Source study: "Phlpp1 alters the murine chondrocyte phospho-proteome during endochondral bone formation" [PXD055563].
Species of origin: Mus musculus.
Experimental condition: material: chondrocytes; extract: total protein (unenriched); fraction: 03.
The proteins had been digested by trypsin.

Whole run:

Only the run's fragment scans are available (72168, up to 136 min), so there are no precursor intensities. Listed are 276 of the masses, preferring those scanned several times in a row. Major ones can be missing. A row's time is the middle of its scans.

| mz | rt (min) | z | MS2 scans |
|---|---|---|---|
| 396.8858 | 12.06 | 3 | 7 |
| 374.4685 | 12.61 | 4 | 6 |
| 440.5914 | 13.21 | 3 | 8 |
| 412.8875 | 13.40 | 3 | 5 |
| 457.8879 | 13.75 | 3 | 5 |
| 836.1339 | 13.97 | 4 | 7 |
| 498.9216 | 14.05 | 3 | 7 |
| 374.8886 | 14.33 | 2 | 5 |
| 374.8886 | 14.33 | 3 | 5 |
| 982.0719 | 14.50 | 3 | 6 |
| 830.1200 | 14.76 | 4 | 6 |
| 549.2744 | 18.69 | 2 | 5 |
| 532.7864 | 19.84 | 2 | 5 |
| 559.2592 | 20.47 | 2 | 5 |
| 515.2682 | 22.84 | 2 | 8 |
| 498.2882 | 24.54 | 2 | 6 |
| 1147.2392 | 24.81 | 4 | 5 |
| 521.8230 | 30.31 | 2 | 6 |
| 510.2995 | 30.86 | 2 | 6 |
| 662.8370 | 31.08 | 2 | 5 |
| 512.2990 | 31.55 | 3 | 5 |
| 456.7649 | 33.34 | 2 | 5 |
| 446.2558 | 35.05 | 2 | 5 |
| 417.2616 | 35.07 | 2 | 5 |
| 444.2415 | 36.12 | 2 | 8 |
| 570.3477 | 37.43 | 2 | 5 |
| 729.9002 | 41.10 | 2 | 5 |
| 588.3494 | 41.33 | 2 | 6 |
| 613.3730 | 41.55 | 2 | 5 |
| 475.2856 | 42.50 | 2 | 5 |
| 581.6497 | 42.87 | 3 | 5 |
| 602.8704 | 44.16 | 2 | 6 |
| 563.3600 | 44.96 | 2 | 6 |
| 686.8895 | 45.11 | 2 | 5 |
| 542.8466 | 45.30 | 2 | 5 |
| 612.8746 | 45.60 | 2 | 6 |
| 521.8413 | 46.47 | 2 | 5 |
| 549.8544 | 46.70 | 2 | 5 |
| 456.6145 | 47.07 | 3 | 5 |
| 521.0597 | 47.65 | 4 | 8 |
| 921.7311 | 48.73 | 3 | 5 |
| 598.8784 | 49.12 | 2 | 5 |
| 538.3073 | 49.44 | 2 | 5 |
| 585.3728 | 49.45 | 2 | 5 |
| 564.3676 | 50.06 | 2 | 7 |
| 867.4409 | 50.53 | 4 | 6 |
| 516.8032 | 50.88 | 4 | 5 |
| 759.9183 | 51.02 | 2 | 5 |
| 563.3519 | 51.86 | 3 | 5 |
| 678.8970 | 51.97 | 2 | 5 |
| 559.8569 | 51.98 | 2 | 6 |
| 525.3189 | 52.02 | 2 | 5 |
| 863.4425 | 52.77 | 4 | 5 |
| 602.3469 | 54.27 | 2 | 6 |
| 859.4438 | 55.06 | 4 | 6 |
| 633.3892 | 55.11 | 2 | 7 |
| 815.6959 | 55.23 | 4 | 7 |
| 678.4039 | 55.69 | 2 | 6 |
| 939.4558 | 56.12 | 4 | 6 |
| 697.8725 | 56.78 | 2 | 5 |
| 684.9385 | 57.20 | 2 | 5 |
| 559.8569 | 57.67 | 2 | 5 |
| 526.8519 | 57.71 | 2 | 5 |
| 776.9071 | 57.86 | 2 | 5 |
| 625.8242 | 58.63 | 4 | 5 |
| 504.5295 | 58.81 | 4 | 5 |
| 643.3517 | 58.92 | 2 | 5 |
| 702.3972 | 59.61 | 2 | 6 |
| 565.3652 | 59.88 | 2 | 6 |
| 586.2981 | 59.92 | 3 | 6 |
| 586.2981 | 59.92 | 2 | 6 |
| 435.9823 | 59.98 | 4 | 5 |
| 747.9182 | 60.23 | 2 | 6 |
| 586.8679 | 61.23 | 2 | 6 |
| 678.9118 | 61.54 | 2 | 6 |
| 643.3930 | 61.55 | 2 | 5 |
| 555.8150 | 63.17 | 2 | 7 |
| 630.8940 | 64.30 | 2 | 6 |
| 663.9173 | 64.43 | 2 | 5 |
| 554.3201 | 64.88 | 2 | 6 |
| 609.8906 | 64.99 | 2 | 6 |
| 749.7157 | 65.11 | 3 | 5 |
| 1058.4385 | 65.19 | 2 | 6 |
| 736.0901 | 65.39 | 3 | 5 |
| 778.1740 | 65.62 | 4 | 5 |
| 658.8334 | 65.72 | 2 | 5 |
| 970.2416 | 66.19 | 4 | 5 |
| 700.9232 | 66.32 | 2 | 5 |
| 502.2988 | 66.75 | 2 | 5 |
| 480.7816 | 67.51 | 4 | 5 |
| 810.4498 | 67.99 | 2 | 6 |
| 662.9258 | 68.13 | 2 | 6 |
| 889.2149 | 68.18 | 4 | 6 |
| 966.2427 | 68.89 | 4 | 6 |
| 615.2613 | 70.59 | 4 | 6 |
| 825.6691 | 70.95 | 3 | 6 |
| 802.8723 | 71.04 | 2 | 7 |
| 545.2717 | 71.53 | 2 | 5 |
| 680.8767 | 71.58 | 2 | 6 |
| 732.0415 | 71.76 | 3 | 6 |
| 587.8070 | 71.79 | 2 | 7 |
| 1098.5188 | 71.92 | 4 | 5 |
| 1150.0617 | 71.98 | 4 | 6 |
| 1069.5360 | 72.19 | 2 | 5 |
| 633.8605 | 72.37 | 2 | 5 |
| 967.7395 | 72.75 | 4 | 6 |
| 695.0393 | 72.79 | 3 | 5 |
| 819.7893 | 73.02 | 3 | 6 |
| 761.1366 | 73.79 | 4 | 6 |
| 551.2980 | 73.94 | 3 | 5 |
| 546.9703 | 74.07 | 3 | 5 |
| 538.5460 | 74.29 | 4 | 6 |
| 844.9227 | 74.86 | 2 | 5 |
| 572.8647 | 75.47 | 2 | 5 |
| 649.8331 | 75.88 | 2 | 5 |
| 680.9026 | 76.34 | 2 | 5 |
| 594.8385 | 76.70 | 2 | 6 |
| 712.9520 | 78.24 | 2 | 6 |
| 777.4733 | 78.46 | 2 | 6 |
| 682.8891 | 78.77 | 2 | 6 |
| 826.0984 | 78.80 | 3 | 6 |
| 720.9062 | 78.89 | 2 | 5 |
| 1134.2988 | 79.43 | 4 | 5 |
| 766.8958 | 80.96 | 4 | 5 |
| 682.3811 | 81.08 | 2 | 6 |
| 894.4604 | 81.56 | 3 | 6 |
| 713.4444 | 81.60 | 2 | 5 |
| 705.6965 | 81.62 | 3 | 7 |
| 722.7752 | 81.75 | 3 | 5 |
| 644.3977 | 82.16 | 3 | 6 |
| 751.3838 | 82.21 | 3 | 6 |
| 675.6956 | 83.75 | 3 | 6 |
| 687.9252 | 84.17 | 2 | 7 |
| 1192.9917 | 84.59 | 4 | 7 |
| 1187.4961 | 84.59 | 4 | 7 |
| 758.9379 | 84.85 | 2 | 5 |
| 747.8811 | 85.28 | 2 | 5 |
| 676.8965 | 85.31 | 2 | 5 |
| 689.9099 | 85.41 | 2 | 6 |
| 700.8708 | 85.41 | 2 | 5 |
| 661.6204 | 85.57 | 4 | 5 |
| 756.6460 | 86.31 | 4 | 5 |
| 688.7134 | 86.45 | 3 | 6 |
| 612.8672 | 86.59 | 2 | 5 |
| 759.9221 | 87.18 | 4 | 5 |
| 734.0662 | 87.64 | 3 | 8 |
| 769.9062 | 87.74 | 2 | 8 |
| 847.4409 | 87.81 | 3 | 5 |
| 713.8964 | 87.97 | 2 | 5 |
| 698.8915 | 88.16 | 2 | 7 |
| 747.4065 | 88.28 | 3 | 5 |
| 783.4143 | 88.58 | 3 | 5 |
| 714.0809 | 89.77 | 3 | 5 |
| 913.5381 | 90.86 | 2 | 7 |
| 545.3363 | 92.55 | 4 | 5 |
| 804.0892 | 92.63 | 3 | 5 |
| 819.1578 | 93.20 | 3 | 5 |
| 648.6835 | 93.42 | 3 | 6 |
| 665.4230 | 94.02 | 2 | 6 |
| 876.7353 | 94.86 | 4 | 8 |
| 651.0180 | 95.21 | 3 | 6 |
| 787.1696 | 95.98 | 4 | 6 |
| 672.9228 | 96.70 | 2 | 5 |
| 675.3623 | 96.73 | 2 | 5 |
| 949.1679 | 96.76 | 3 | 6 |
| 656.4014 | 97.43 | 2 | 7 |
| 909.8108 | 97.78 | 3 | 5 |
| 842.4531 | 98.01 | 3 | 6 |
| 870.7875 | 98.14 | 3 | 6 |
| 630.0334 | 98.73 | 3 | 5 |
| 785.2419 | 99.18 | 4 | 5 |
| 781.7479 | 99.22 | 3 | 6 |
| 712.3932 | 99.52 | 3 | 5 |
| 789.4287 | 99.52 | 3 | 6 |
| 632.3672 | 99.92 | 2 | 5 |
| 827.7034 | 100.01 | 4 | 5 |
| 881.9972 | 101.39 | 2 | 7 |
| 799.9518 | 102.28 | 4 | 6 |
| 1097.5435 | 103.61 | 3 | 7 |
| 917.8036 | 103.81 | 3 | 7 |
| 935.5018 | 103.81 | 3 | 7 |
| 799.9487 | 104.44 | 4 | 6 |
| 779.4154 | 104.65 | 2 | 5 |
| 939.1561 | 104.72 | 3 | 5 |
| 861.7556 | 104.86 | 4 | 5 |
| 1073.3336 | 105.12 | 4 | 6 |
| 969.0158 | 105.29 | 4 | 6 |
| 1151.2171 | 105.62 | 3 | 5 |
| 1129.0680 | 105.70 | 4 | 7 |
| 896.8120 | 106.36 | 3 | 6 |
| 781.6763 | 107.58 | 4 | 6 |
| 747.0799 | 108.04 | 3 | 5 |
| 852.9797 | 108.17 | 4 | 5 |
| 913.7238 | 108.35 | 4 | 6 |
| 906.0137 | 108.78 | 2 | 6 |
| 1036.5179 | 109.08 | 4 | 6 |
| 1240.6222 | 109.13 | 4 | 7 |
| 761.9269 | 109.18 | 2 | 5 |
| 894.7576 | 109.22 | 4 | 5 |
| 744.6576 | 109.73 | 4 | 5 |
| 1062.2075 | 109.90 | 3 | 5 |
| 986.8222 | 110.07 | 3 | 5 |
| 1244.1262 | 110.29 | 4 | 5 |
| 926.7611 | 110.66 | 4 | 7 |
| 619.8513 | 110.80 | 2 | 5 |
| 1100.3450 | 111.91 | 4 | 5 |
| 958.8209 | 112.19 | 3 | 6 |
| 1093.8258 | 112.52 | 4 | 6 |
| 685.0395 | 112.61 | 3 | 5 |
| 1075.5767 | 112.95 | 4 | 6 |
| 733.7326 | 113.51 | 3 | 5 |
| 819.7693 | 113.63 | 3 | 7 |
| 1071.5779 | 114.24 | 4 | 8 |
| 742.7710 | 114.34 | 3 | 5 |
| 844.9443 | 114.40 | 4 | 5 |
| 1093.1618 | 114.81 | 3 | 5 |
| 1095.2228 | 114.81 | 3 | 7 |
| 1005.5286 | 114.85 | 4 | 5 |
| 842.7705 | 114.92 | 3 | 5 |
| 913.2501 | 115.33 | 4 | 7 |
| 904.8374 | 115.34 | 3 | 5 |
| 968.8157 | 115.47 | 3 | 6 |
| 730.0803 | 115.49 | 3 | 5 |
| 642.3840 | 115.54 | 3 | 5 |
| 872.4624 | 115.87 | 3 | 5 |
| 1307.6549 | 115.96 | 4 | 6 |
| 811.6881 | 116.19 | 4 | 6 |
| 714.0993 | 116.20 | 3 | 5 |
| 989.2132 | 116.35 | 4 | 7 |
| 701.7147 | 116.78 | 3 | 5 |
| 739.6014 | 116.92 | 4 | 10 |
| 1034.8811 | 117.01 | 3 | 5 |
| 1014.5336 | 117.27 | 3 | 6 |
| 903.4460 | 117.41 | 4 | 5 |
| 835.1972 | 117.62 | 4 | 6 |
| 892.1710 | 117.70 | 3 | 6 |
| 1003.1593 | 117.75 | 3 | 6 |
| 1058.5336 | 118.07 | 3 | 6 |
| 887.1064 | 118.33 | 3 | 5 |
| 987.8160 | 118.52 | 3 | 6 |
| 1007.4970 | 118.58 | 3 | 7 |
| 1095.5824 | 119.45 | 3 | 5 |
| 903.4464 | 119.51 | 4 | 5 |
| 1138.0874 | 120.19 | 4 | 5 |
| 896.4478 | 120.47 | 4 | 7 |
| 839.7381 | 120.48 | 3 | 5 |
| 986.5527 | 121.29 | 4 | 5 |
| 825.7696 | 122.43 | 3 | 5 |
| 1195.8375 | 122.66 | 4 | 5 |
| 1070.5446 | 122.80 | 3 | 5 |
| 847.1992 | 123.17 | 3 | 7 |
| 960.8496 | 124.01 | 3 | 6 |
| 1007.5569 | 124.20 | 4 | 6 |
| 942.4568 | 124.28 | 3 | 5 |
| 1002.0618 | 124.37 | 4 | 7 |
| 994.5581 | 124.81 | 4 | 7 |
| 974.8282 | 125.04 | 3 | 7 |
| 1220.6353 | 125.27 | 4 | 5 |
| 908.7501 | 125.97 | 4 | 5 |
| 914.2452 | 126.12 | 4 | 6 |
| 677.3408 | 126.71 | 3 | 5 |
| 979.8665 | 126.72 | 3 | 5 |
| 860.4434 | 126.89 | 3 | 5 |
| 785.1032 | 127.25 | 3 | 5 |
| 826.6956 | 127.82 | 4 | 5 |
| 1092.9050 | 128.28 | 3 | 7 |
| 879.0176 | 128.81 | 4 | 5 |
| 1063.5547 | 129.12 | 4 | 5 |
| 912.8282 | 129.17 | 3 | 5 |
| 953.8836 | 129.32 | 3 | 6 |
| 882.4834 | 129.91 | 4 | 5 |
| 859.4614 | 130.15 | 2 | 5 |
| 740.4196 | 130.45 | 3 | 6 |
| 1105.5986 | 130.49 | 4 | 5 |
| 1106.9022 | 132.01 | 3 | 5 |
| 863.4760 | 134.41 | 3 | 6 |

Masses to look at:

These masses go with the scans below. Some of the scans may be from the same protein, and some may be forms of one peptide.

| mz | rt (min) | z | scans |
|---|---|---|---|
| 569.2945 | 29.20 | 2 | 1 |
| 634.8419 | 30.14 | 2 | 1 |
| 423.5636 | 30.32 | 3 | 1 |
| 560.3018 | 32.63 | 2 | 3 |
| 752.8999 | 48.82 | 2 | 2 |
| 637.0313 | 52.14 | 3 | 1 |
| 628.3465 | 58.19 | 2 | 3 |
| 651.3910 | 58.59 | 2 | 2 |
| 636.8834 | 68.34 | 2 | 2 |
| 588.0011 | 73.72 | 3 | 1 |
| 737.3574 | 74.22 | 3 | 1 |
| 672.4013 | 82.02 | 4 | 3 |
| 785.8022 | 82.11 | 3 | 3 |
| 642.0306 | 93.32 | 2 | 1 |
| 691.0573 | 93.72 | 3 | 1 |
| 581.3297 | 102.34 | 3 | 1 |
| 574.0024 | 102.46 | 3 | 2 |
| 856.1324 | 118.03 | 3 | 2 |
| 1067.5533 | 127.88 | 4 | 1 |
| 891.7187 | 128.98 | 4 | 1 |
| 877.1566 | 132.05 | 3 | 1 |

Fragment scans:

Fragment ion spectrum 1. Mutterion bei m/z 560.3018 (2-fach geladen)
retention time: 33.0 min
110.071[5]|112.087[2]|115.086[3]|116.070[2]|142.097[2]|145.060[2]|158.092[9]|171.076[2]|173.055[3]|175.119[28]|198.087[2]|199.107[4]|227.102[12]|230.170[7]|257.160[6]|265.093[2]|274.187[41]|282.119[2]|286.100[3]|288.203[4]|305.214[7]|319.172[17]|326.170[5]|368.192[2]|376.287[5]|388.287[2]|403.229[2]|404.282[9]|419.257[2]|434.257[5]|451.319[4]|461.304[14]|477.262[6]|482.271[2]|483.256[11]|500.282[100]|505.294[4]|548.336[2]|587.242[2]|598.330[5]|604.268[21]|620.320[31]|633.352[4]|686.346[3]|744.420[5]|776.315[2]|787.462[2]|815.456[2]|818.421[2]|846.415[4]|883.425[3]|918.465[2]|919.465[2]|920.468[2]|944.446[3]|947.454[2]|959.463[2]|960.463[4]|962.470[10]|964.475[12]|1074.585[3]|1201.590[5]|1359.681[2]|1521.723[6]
Proposed sequence: [TMTpro]-EADPEVR
Probability: 99%
Other contenders: nothing close
Explained peaks: imm. R-NH3 (112.09); y1-NH3 (158.09); y1 (175.12); internal-PE-CO (199.11); internal-PE (227.10); y2-NH3 (257.16); y2 (274.19); intact tag (305.21); internal-PEV (326.17); y3 (403.23); b1 (434.26); y4-H2O (482.27); y4-NH3 (483.26); y4 (500.28); b2 (505.29); b3 (620.32); y6 (686.35); a5 (818.42); b5 (846.42)

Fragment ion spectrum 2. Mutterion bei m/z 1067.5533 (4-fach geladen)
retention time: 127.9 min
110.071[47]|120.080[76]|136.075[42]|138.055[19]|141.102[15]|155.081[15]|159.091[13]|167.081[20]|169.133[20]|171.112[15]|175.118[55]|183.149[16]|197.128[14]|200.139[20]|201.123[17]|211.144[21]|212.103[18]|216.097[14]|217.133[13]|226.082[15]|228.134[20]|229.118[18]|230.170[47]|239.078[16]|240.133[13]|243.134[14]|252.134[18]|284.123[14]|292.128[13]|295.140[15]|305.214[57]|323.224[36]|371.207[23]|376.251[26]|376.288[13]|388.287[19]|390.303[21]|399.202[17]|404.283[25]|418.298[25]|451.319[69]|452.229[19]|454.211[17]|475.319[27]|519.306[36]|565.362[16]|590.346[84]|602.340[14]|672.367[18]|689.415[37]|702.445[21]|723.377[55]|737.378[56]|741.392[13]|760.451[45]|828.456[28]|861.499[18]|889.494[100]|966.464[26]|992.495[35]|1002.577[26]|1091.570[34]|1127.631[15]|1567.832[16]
Proposed sequence: [TMTpro]-AVDVAELPVPPGFPPMQGLESAEPSQQSLVGVLETAM[Oxidation]R
Probability: 30%
Other contenders: [TMTpro]-AVDVAELPVPPGFPPM[Oxidation]QGLESAEPSQQSLVGVLETAMR, 25%; something else, 45%
Explained peaks, taking the likeliest candidate: imm. F (120.08); y1 (175.12); internal-PPG (252.13); intact tag (305.21); b1 (376.25); internal-PPGF (399.20); internal-PPMQ (454.21); b2 (475.32); b3 (590.35); y6-CH4SO (672.37); b4 (689.42); b5 (760.45); y8-CH4SO (828.46); a6 (861.50); b6 (889.49); b7 (1002.58); y15-CH4SO (1567.83)

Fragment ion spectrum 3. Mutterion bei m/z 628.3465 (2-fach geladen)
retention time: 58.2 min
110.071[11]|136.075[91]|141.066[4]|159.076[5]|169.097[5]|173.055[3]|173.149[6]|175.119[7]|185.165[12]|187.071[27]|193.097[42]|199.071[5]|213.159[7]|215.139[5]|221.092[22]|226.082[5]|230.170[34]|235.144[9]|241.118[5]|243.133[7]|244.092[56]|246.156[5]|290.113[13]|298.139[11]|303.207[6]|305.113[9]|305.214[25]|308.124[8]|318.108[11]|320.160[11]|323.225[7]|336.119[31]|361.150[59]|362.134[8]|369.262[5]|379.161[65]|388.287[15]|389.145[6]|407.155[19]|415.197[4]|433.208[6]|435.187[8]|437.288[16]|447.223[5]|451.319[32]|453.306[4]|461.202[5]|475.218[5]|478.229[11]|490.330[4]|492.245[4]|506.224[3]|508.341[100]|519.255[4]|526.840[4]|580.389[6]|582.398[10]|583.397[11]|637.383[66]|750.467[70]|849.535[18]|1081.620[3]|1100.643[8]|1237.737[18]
Proposed sequence: ADGYVLEGK[TMTpro]
Probability: 99%
Other contenders: nothing close
Explained peaks: imm. Y (136.08); a2 (159.08); internal-DG (173.06); internal-VL-CO (185.17); b2 (187.07); internal-GY-CO (193.10); internal-VL (213.16); internal-LE-CO (215.14); internal-GY (221.09); b3-H2O (226.08); internal-LE (243.13); b3 (244.09); intact tag (305.21); internal-GYV (320.16); internal-DGY (336.12); a4 (379.16); b4-H2O (389.15); b4 (407.16); internal-DGYV (435.19); y1 (451.32); a5 (478.23); y2-H2O (490.33); b5 (506.22); y2 (508.34); y3 (637.38); y4 (750.47); y5 (849.54)

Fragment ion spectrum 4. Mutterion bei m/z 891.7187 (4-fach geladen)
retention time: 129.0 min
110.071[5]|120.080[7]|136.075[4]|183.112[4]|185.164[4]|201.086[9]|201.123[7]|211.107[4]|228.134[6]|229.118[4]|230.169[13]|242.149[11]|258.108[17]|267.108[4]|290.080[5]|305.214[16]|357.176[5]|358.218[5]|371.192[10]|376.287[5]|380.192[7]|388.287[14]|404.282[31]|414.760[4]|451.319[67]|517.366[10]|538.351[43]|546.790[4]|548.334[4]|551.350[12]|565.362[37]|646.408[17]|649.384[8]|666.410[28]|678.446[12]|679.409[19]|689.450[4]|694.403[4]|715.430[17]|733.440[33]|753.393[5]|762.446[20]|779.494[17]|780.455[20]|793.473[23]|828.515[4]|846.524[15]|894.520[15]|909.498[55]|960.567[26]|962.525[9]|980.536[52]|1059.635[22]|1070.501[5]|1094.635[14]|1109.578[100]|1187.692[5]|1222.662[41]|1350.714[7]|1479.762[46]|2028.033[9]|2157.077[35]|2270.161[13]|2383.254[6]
Proposed sequence: [TMTpro]-VLESINVQMDENTLHEILC[Carbamidomethyl]EVDLNK[TMTpro]
Probability: 99%
Other contenders: nothing close
Explained peaks: imm. H (110.07); intact tag (305.21); a1 (376.29); internal-LHE (380.19); b1 (404.28); y1 (451.32); b2 (517.37); y2-NH3 (548.33); y2 (565.36); b3 (646.41); y3 (678.45); b4-H2O (715.43); b4 (733.44); y4 (793.47); b5-H2O (828.52); b5 (846.52); b6 (960.57); b7 (1059.64); b8 (1187.69); b15 (2028.03); b16 (2157.08); b17 (2270.16); b18 (2383.25)
Another precursor seems to contribute: [TMTpro]-VFQTEAELQEVISDLQSK[TMTpro]/3 at m/z 891.49, with y2 (538.35); b2 (551.35); y3 (666.41); b3 (679.41); y4 (779.49); b4 (780.46); y5 (894.52); b5 (909.50); b6 (980.54); y7 (1094.64); b7 (1109.58); b8 (1222.66); b9 (1350.71); b10 (1479.76)

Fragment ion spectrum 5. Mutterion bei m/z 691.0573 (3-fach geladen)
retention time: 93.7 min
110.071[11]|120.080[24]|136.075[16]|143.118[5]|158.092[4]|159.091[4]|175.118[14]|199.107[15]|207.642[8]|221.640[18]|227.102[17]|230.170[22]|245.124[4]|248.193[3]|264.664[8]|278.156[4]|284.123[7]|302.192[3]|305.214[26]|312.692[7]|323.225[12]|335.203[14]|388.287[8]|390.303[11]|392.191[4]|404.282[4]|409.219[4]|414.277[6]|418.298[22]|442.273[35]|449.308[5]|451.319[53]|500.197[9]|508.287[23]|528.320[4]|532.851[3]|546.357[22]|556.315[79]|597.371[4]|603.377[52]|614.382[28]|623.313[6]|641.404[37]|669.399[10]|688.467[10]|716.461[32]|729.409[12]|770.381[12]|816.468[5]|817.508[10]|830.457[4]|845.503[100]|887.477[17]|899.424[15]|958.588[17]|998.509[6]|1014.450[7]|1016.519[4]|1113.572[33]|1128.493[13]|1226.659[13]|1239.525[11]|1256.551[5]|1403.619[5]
Proposed sequence: [TMTpro]-LQGIEIPEGTDYK[TMTpro]
Probability: 99%
Other contenders: nothing close
Explained peaks: imm. Y (136.08); internal-PE-CO (199.11); internal-PE (227.10); internal-PEG (284.12); intact tag (305.21); a1 (390.30); b1 (418.30); y1 (451.32); internal-PEGTD (500.20); b2 (546.36); b3 (603.38); y2 (614.38); a4 (688.47); b4 (716.46); y3 (729.41); a5 (817.51); y4 (830.46); b5 (845.50); y5 (887.48); b6 (958.59); y6-H2O (998.51); y6 (1016.52); y7 (1113.57); y8 (1226.66)

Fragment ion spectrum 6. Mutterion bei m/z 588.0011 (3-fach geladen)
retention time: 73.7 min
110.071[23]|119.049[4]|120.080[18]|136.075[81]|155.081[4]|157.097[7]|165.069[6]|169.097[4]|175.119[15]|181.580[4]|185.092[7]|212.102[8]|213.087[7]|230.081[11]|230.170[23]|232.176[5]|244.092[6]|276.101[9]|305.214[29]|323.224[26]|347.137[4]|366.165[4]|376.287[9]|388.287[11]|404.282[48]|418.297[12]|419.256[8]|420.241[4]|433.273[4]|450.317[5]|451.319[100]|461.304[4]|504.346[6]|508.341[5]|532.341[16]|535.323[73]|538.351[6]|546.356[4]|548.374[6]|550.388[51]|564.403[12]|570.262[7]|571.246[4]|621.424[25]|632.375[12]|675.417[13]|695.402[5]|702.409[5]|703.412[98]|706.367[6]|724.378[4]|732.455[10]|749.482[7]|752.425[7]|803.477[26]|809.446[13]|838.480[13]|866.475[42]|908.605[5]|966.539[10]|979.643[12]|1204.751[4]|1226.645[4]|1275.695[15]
Proposed sequence: [TMTpro]-VMPAYM[Oxidation]QAVK[TMTpro]
Probability: 99%
Other contenders: nothing close
Explained peaks: imm. Y (136.08); internal-PA (169.10); internal-M[Oxidation]Q (276.10); intact tag (305.21); internal-M[Oxidation]QA (347.14); a1 (376.29); b1 (404.28); y1 (451.32); b2 (535.32); y2 (550.39); y3 (621.42); b3 (632.38); a4 (675.42); b4 (703.41); y4-NH3 (732.46); y4 (749.48); a5 (838.48); b5 (866.48)

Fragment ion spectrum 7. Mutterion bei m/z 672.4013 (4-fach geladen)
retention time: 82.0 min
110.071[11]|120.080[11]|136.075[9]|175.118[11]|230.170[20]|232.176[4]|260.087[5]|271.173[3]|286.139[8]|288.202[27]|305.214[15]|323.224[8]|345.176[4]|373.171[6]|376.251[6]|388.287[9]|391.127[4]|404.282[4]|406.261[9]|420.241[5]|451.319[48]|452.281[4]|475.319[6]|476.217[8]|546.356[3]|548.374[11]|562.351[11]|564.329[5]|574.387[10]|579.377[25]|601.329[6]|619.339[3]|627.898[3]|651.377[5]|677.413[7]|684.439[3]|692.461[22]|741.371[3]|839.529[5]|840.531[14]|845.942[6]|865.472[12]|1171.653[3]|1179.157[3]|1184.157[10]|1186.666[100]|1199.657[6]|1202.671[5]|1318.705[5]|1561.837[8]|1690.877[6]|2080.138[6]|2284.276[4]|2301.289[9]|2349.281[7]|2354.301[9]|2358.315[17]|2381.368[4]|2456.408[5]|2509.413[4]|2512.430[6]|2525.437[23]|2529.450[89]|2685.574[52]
Proposed sequence: [TMTpro]-ASTLLRDEELEEIK[TMTpro]K[TMTpro]
Probability: 90%
Other contenders: nothing close
Explained peaks: intact tag (305.21); b1 (376.25); y1 (451.32); b3 (564.33); y5++ (627.90); b4 (677.41); y6++ (684.44); b12++ (845.94); b11 (1561.84); b12 (1690.88)

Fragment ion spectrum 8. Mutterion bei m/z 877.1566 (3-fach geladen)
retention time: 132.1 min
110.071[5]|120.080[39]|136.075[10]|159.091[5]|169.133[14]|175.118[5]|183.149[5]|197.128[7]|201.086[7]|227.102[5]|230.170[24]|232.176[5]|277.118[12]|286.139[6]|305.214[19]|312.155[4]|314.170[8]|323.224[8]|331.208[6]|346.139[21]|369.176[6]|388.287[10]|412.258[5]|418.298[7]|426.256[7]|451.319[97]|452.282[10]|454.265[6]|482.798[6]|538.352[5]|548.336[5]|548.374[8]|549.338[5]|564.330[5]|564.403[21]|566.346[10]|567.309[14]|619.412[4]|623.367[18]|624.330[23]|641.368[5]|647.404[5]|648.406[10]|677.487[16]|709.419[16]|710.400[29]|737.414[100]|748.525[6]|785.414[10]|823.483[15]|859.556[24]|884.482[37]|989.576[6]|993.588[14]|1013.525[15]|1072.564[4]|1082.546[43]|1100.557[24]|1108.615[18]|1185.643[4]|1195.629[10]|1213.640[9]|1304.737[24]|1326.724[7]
Proposed sequence: [TMTpro]-FDGIFESLLPVNGLLSGDK[TMTpro]
Probability: 90%
Other contenders: nothing close
Explained peaks: imm. F (120.08); internal-PV-CO (169.13); internal-PV (197.13); internal-FE (277.12); internal-DGI (286.14); intact tag (305.21); y1 (451.32); b1 (452.28); y2-H2O (548.34); y2 (566.35); b2 (567.31); y3 (623.37); b3 (624.33); a4 (709.42); y4 (710.40); b4 (737.41); y5 (823.48); b5 (884.48); y7 (993.59); b6 (1013.53); a7 (1072.56); b7-H2O (1082.55); b7 (1100.56); a8 (1185.64); b8-H2O (1195.63); b8 (1213.64); b9 (1326.72)

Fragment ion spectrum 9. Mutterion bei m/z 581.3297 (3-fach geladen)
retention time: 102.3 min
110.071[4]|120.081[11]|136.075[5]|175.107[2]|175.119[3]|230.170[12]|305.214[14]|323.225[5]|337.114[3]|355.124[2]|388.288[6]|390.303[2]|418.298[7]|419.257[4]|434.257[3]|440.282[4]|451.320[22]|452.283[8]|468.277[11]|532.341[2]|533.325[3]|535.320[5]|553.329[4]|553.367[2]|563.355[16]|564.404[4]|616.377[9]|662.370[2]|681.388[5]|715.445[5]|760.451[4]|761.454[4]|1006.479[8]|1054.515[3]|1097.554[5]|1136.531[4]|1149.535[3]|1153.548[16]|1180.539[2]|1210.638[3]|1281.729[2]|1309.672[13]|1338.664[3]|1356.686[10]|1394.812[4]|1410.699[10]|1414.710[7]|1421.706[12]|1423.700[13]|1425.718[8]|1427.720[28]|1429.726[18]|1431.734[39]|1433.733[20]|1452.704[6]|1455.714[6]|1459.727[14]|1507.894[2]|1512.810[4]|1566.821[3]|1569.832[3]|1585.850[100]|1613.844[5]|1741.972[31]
Proposed sequence: [TMTpro]-NIIGYFEQK[TMTpro] + a sodium ion in place of a proton (+21.982 Da) (site open)
Probability: 30%
Other contenders: [TMTpro]-LNIDTRNC[Carbamidomethyl]K[TMTpro], 25%; something else, 45%
Explained peaks, taking the likeliest candidate: imm. F (120.08); imm. Y (136.08); intact tag (305.21); b1 (419.26); y1 (451.32); b2 (532.34); y8++ (662.37); y6 (1097.55); y7 (1210.64); p (1741.97)

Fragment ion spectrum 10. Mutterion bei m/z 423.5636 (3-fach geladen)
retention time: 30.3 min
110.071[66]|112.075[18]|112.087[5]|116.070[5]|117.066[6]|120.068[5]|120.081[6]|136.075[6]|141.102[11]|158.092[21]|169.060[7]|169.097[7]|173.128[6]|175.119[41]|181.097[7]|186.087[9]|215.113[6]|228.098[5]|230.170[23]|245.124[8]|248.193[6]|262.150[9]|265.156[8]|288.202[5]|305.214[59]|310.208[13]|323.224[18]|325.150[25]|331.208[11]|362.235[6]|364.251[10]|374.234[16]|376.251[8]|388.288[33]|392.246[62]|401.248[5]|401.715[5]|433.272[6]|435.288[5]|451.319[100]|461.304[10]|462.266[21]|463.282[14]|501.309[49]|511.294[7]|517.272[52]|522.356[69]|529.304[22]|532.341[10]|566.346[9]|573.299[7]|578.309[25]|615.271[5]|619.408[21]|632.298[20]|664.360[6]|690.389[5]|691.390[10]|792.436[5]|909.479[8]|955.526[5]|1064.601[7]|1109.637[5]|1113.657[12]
Proposed sequence: [TMTpro]-SADTQSISR
Probability: 99%
Other contenders: nothing close
Explained peaks: imm. R-NH3 (112.09); y1-NH3 (158.09); y1 (175.12); y2-NH3 (245.12); y2 (262.15); intact tag (305.21); a1 (364.25); b1 (392.25); a2 (435.29); y4 (462.27); b2 (463.28); y5-NH3 (573.30); b3 (578.31)

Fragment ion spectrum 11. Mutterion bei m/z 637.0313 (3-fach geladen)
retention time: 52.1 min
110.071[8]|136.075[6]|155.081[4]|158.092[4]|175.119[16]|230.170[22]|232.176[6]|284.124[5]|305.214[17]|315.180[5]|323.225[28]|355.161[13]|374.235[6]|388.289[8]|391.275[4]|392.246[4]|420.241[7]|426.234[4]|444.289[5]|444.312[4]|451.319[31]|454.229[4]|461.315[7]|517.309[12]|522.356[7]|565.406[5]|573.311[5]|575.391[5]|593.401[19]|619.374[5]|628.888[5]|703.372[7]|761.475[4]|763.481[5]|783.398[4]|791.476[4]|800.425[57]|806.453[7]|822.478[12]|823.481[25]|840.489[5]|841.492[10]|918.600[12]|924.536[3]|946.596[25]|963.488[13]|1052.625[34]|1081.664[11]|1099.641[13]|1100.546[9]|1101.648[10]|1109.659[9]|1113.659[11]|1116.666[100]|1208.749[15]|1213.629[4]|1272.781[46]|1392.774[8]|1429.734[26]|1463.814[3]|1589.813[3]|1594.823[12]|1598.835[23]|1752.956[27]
Proposed sequence: [TMTpro]-RNGPQAPPGRGAVTAR
Probability: 40%
Other contenders: something else, 60%
Explained peaks: y1-NH3 (158.09); y1 (175.12); intact tag (305.21); b5-H2O++ (420.24); b1 (461.32); y5 (517.31); b11 (1392.77); b12 (1463.81)

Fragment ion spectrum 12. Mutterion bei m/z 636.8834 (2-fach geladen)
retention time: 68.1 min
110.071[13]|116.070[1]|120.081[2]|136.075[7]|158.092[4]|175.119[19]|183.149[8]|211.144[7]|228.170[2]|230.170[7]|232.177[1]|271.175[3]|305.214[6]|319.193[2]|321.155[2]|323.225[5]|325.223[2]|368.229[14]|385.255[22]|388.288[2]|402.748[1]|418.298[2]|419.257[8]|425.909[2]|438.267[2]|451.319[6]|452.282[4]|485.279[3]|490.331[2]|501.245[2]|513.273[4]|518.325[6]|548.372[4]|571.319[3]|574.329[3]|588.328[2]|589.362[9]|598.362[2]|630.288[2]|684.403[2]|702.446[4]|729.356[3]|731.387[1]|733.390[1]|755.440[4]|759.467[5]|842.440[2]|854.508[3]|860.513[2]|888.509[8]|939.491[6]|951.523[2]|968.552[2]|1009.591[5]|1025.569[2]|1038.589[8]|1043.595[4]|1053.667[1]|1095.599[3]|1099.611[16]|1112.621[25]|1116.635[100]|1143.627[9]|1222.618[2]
Proposed sequence: [TMTpro]-NVALGEPLR
Probability: 99%
Other contenders: nothing close
Explained peaks: y1-NH3 (158.09); y1 (175.12); y2-NH3 (271.18); intact tag (305.21); y3-NH3 (368.23); y3 (385.26); b1 (419.26); a2 (490.33); b2 (518.33); y5 (571.32); b3 (589.36); y6 (684.40); b4 (702.45); y7 (755.44); b5 (759.47); y8 (854.51); a6 (860.51); b6 (888.51)
Another precursor seems to contribute: [TMTpro]-TRLEAYHTQTTPLVEYYR/4 at m/z 637.09, with y3 (501.25); y4 (630.29); y5 (729.36); y6 (842.44); y7 (939.49); b6 (1038.59)

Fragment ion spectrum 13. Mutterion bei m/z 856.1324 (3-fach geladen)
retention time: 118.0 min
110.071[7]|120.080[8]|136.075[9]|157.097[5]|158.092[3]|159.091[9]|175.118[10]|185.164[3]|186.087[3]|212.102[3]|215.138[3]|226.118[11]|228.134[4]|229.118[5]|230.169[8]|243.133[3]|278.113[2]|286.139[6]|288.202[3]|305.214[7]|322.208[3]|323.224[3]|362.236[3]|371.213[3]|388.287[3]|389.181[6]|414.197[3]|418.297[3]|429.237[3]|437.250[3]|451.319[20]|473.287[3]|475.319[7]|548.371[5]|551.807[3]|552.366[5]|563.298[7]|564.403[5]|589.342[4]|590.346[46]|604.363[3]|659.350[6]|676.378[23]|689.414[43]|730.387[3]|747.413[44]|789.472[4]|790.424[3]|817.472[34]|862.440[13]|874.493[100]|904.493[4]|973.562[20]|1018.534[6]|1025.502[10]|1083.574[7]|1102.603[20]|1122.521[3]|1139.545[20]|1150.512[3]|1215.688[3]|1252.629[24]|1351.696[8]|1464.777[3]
Proposed sequence: [TMTpro]-GIDVQGVELVINYDAPQYLR
Probability: 99%
Other contenders: nothing close
Explained peaks: imm. Y (136.08); internal-GV (157.10); y1-NH3 (158.09); y1 (175.12); internal-QG (186.09); internal-EL-CO (215.14); internal-PQ (226.12); internal-VQ (228.13); internal-ID (229.12); internal-EL (243.13); internal-NY (278.11); internal-GVE (286.14); y2 (288.20); intact tag (305.21); b1 (362.24); internal-PQY (389.18); internal-QGVE (414.20); b2 (475.32); b3 (590.35); y5-NH3 (659.35); y5 (676.38); b4 (689.41); y6-NH3 (730.39); y6 (747.41); a5 (789.47); b5 (817.47); y7 (862.44); b6 (874.49); b7 (973.56); y8 (1025.50); b8 (1102.60); y9-NH3 (1122.52); y9 (1139.55); b9 (1215.69); y10 (1252.63); y11 (1351.70); y12 (1464.78)

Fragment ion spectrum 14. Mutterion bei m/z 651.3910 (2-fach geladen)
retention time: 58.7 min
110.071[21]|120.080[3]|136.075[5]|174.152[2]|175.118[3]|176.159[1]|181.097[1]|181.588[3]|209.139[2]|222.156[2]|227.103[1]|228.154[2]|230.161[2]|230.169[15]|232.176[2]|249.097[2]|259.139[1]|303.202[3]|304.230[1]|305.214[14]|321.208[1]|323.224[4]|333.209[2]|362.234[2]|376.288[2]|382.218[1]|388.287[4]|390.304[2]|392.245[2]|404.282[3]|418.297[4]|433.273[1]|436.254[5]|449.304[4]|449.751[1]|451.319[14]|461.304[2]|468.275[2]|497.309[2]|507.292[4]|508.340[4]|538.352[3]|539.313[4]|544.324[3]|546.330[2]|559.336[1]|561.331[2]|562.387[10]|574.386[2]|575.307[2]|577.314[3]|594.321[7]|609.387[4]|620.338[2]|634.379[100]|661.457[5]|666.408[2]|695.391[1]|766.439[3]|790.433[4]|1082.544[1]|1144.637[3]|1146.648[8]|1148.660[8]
Proposed sequence: [TMTpro]-MASVTGK[TMTpro]
Probability: 65%
Other contenders: something else, 35%
Explained peaks: intact tag (305.21); b1 (436.25); y1 (451.32); b2 (507.29); y2 (508.34); b3 (594.32); y3 (609.39)

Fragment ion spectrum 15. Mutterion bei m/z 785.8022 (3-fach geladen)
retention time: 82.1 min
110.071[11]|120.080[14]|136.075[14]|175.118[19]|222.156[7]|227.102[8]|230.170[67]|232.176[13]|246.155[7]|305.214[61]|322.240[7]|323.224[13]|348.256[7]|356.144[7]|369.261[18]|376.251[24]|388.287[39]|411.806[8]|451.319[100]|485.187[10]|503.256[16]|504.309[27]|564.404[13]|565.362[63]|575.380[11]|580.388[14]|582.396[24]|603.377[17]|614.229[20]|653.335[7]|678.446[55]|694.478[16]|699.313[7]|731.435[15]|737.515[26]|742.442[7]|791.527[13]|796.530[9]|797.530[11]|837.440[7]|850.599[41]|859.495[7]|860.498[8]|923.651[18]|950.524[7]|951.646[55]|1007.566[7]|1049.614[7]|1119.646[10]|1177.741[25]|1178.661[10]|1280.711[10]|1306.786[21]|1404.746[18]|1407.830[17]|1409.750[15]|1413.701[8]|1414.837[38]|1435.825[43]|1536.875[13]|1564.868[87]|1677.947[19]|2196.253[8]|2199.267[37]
Proposed sequence: [TMTpro]-K[TMTpro]LTPEEEEILNK[TMTpro]
Probability: 99%
Other contenders: nothing close
Explained peaks: internal-PE (227.10); intact tag (305.21); internal-PEE (356.14); b1++ (369.26); y1 (451.32); internal-PEEE (485.19); y2 (565.36); internal-PEEEE (614.23); y3 (678.45); b1 (737.52); y4 (791.53); b2 (850.60); a3 (923.65); b3 (951.65); y6 (1049.61); b5 (1177.74); y7 (1178.66); b6 (1306.79); y9 (1404.75); a7 (1407.83); b7 (1435.83); a8 (1536.88); b8 (1564.87); b9 (1677.95)

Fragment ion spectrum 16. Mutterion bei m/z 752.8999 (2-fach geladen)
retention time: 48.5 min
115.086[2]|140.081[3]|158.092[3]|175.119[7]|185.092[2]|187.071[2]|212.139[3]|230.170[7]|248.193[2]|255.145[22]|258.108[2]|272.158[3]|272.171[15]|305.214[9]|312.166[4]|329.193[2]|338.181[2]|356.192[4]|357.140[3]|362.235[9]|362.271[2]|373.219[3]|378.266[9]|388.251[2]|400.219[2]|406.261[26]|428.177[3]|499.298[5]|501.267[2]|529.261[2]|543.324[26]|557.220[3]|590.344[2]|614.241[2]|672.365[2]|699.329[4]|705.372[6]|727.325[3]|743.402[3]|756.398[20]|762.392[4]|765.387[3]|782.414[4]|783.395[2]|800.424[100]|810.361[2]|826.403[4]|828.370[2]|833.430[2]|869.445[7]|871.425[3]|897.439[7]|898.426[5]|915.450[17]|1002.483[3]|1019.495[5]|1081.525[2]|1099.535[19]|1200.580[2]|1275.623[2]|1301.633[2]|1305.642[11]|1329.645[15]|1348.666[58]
Proposed sequence: [TMTpro]-TPSN[Deamidated]GAEGLTPR
Probability: 99%
Other contenders: nothing close
Explained peaks: y1-NH3 (158.09); y1 (175.12); internal-PS (185.09); internal-EG (187.07); y2-NH3 (255.15); internal-GAE (258.11); internal-GLT (272.16); y2 (272.17); intact tag (305.21); y3-NH3 (356.19); internal-PSN[Deamidated]G (357.14); y3 (373.22); a1 (378.27); b1 (406.26); internal-PSN[Deamidated]GA (428.18); y5 (543.32); internal-PSN[Deamidated]GAE (557.22); b3 (590.34); y6 (672.37); b4 (705.37); y7 (743.40); b5 (762.39); y8-H2O (782.41); y8-NH3 (783.40); y8 (800.42); b6 (833.43); y9-H2O (897.44); y9-NH3 (898.43); y9 (915.45); y10 (1002.48); b8 (1019.50); y11-H2O (1081.53); y11 (1099.54)

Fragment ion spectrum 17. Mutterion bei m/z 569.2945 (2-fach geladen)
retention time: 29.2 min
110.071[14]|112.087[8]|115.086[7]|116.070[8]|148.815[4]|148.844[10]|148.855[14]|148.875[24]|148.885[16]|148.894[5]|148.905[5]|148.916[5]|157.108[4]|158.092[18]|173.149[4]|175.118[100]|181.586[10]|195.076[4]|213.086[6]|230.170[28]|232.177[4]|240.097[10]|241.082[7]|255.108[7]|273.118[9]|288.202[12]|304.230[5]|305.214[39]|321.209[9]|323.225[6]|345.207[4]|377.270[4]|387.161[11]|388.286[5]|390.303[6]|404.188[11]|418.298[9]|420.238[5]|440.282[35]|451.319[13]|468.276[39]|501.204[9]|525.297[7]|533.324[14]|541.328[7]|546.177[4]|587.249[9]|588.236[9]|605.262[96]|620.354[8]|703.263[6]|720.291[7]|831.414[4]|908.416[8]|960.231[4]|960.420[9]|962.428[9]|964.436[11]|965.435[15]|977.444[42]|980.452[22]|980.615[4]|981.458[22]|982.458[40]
Proposed sequence: [TMTpro]-IDSNGGDR
Probability: 98%
Other contenders: nothing close
Explained peaks: imm. R-NH3 (112.09); y1-H2O (157.11); y1-NH3 (158.09); y1 (175.12); y2-NH3 (273.12); intact tag (305.21); y4-NH3 (387.16); a1 (390.30); y4 (404.19); b1 (418.30); y5-NH3 (501.20); b2 (533.32); y6-H2O (587.25); y6-NH3 (588.24); y6 (605.26); b3 (620.35); y7-NH3 (703.26); y7 (720.29); b6-NH3 (831.41)

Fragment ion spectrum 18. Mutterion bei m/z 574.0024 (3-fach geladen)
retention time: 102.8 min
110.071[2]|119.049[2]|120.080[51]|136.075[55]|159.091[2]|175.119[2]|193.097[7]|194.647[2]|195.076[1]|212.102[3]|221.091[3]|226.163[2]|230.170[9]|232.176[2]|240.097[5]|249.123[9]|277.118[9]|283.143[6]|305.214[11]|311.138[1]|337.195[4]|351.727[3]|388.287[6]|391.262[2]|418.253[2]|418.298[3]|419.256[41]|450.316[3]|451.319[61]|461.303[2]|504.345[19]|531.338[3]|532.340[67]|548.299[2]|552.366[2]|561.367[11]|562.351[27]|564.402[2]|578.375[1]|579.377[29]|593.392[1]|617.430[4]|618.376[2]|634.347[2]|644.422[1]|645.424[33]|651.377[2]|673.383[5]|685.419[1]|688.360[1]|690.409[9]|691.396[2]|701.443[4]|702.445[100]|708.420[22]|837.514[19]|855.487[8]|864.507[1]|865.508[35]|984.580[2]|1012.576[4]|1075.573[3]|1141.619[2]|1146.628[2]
Proposed sequence: [TMTpro]-NIIGYFEQK[TMTpro]
Probability: 99%
Other contenders: nothing close
Explained peaks: imm. F (120.08); imm. Y (136.08); internal-GY-CO (193.10); internal-GY (221.09); y1++ (226.16); internal-FE-CO (249.12); internal-FE (277.12); internal-YF-CO (283.14); intact tag (305.21); internal-YF (311.14); a1 (391.26); b1 (419.26); y1 (451.32); a2 (504.35); b2 (532.34); y2-H2O (561.37); y2-NH3 (562.35); y2 (579.38); a3 (617.43); b3 (645.42); y8++ (651.38); b4-NH3 (685.42); y3-H2O (690.41); y3-NH3 (691.40); b4 (702.45); y3 (708.42); a5 (837.51); y4 (855.49); b5 (865.51); a6 (984.58); b6 (1012.58); y6 (1075.57); b7 (1141.62)

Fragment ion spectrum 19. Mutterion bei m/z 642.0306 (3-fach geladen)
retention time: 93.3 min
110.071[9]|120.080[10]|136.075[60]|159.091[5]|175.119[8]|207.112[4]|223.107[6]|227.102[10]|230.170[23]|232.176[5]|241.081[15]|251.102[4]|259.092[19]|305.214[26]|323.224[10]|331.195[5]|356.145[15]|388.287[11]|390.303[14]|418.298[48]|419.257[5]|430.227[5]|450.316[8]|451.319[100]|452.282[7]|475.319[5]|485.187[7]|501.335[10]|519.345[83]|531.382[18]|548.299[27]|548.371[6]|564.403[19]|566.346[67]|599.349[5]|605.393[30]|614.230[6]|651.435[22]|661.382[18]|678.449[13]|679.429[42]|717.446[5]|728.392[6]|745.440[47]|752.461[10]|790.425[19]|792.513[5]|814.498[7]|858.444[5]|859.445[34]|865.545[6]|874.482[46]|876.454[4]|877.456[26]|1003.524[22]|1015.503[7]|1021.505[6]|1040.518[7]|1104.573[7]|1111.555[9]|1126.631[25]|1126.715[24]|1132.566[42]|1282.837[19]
Proposed sequence: [TMTpro]-LTPEEEEILN[Deamidated]K[TMTpro]
Probability: 99%
Other contenders: nothing close
Explained peaks: internal-PE (227.10); internal-EE-H2O (241.08); internal-EE (259.09); intact tag (305.21); internal-PEE (356.15); a1 (390.30); b1 (418.30); y1 (451.32); internal-PEEE (485.19); b2-H2O (501.34); b2 (519.35); y2 (566.35); internal-PEEEE (614.23); y3 (679.43); a4 (717.45); b4 (745.44); y4 (792.51); b5 (874.48); b6 (1003.52); a7 (1104.57); b7 (1132.57)

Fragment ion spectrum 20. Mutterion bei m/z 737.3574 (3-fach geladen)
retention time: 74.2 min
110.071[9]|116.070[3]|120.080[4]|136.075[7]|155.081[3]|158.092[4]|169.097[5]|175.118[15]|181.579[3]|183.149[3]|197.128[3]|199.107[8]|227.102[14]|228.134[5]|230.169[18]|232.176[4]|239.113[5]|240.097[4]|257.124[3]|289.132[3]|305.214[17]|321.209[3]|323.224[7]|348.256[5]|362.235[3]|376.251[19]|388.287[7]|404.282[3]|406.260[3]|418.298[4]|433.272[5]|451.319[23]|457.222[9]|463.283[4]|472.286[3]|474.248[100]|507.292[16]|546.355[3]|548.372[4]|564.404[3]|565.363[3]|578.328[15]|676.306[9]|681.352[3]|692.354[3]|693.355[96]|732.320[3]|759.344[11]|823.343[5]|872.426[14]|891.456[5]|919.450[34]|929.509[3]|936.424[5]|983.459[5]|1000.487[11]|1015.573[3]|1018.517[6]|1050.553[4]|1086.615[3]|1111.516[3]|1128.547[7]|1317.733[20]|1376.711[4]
Proposed sequence: [TMTpro]-AMADPEVQQIM[Oxidation]SDPAMR
Probability: 99%
Other contenders: nothing close
Explained peaks: y1-NH3 (158.09); internal-PA (169.10); y1 (175.12); internal-PE-CO (199.11); internal-PE (227.10); internal-VQ (228.13); internal-QQ (257.12); y2-NH3 (289.13); intact tag (305.21); a1 (348.26); b1 (376.25); y4-NH3 (457.22); y4 (474.25); b2 (507.29); b3 (578.33); y6 (676.31); b4 (693.36); y7-CH4SO (759.34); y7 (823.34); y8-CH4SO (872.43); a6 (891.46); b6 (919.45); y8 (936.42); y9-CH4SO (1000.49); b7 (1018.52); y10-CH4SO (1128.55)

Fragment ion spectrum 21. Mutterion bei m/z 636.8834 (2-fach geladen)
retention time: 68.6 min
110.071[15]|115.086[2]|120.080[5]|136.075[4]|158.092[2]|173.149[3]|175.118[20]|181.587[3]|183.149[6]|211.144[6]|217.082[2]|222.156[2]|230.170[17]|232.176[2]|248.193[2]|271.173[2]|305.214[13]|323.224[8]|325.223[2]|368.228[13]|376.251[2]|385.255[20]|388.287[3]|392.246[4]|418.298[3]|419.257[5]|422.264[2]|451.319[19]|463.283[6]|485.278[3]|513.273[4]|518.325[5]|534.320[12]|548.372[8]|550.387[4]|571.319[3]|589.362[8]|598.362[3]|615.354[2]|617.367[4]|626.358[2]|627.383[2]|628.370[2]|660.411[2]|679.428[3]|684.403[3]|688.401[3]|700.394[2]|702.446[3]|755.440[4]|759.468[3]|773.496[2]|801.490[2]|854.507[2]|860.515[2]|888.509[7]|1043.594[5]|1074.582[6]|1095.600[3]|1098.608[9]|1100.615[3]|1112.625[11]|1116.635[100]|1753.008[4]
Same precursor as scan 12. Shared peaks include scan 12's b5, b6, y1, y3, y5, y6, y7 and y8.
Proposed sequence: [TMTpro]-NVALGEPLR
Probability: 99%
Other contenders: nothing close
Explained peaks: y1-NH3 (158.09); y1 (175.12); y2-NH3 (271.17); intact tag (305.21); y3-NH3 (368.23); y3 (385.26); b1 (419.26); b2 (518.33); y5 (571.32); b3 (589.36); p-NH3++ (628.37); y6 (684.40); b4 (702.45); y7 (755.44); b5 (759.47); y8 (854.51); a6 (860.52); b6 (888.51)

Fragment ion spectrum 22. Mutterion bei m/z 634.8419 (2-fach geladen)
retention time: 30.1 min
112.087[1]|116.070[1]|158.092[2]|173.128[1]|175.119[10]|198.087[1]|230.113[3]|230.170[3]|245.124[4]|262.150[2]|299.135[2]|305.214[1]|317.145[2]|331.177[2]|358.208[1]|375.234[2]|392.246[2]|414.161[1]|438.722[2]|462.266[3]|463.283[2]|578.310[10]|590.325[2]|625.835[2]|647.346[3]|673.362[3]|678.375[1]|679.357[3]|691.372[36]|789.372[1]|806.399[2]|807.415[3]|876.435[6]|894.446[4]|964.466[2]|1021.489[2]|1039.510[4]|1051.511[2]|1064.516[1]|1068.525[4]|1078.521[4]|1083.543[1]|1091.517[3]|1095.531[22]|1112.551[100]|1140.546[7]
Same neutral mass as scan 10, at another charge and at about the same time. Shared peaks include that scan's b1, b2, b3, y1, y2 and y4.
Proposed sequence: [TMTpro]-SADTQSISR
Probability: 99%
Other contenders: nothing close
Explained peaks: imm. R-NH3 (112.09); y1-NH3 (158.09); y1 (175.12); y2-NH3 (245.12); y2 (262.15); internal-TQS-H2O (299.14); intact tag (305.21); internal-TQS (317.15); y3-NH3 (358.21); y3 (375.23); b1 (392.25); y4 (462.27); b2 (463.28); b3 (578.31); y5 (590.33); p-H2O++ (625.84); y6-H2O (673.36); b4 (679.36); y6 (691.37); y7-NH3 (789.37); y7 (806.40); b5 (807.42); b6-H2O (876.44); b6 (894.45)

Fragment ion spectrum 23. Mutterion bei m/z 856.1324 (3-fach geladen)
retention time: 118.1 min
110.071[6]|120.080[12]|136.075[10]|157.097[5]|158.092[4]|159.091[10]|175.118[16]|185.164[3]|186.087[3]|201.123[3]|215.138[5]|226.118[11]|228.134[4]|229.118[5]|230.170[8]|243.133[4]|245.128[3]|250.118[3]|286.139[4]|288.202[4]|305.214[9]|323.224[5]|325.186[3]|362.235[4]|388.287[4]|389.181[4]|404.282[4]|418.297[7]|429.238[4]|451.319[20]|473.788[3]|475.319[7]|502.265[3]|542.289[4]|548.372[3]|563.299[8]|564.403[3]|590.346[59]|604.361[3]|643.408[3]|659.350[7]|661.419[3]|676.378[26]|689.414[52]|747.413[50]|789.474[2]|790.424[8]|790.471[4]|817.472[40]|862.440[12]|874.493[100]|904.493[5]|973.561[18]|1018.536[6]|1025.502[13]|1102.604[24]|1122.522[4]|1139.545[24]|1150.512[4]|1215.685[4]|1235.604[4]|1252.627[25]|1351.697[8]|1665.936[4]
Same precursor as scan 13 and at about the same time. Shared peaks include that scan's y2, y5, y6, y7, y8, y9, y10 and y11.
Proposed sequence: [TMTpro]-GIDVQGVELVINYDAPQYLR
Probability: 99%
Other contenders: nothing close
Explained peaks: imm. Y (136.08); internal-GV (157.10); y1-NH3 (158.09); y1 (175.12); internal-QG (186.09); internal-ID-CO (201.12); internal-EL-CO (215.14); internal-PQ (226.12); internal-VQ (228.13); internal-ID (229.12); internal-EL (243.13); internal-GVE (286.14); y2 (288.20); intact tag (305.21); b1 (362.24); internal-PQY (389.18); b2 (475.32); internal-PQYL (502.27); b3 (590.35); y5-NH3 (659.35); a4 (661.42); y5 (676.38); b4 (689.41); y6 (747.41); a5 (789.47); b5 (817.47); y7 (862.44); b6 (874.49); b7 (973.56); y8 (1025.50); b8 (1102.60); y9-NH3 (1122.52); y9 (1139.55); b9 (1215.69); y10-NH3 (1235.60); y10 (1252.63); y11 (1351.70)

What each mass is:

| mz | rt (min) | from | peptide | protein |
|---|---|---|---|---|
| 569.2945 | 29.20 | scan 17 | [TMTpro]-IDSNGGDR | Fbxo6 |
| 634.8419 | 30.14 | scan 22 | [TMTpro]-SADTQSISR | Gpd2 |
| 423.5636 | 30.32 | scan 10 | [TMTpro]-SADTQSISR | Gpd2 |
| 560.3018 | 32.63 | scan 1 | [TMTpro]-EADPEVR | Ipo4 |
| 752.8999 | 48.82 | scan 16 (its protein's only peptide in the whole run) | [TMTpro]-TPSN[Deamidated]GAEGLTPR | Cdc5l (rests on one peptide) |
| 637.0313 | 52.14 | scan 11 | [TMTpro]-RNGPQAPPGRGAVTAR (only a guess) | Cc2d1a, if the peptide is right |
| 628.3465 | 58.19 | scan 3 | ADGYVLEGK[TMTpro] | Rps8 |
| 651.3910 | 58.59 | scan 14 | [TMTpro]-MASVTGK[TMTpro] (uncertain) | Gpd2, if the peptide is right |
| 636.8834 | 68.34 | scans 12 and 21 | [TMTpro]-NVALGEPLR | Ipo4 |
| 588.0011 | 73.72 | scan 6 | [TMTpro]-VMPAYM[Oxidation]QAVK[TMTpro] | Ipo4 |
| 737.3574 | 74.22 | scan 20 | [TMTpro]-AMADPEVQQIM[Oxidation]SDPAMR | Stip1 |
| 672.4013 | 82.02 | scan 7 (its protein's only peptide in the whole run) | [TMTpro]-ASTLLRDEELEEIK[TMTpro]K[TMTpro] | Chp1 (rests on one peptide) |
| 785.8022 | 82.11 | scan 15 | [TMTpro]-K[TMTpro]LTPEEEEILNK[TMTpro] | Rps8 |
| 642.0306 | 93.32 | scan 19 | [TMTpro]-LTPEEEEILN[Deamidated]K[TMTpro] | Rps8 |
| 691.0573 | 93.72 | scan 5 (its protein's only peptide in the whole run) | [TMTpro]-LQGIEIPEGTDYK[TMTpro] | Hscb (rests on one peptide) |
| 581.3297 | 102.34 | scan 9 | [TMTpro]-NIIGYFEQK[TMTpro], carrying a sodium ion in place of a proton (+21.982 Da) at an undetermined site (only a guess) | Erp44, if the peptide is right |
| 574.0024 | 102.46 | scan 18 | [TMTpro]-NIIGYFEQK[TMTpro] | Erp44 |
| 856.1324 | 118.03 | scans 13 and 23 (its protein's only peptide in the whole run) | [TMTpro]-GIDVQGVELVINYDAPQYLR | Ddx51 (rests on one peptide) |
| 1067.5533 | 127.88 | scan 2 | [TMTpro]-AVDVAELPVPPGFPPMQGLESAEPSQQSLVGVLETAM[Oxidation]R (only a guess) | Cc2d1a, if the peptide is right |
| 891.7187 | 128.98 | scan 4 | [TMTpro]-VLESINVQMDENTLHEILC[Carbamidomethyl]EVDLNK[TMTpro] | Gpd2 |
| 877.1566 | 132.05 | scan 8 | [TMTpro]-FDGIFESLLPVNGLLSGDK[TMTpro] | Eps15l1 |

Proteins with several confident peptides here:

- Scans 1, 6, 12 and 21: 3 peptides of Importin-4 (Ipo4, Q8VI75). These scans cover residues 256-264, 753-762 and 911-917 of its 1082 residues.
- Scans 3, 15 and 19: 3 peptides of Small ribosomal subunit protein eS8 (Rps8, P62242). These scans cover residues 128-139 and 185-193 of its 208 residues.
- Scans 4, 10 and 22: 2 peptides of Glycerol-3-phosphate dehydrogenase, mitochondrial (Gpd2, Q64521). These scans cover residues 410-418 and 651-675 of its 727 residues. Scan 14 may belong here too.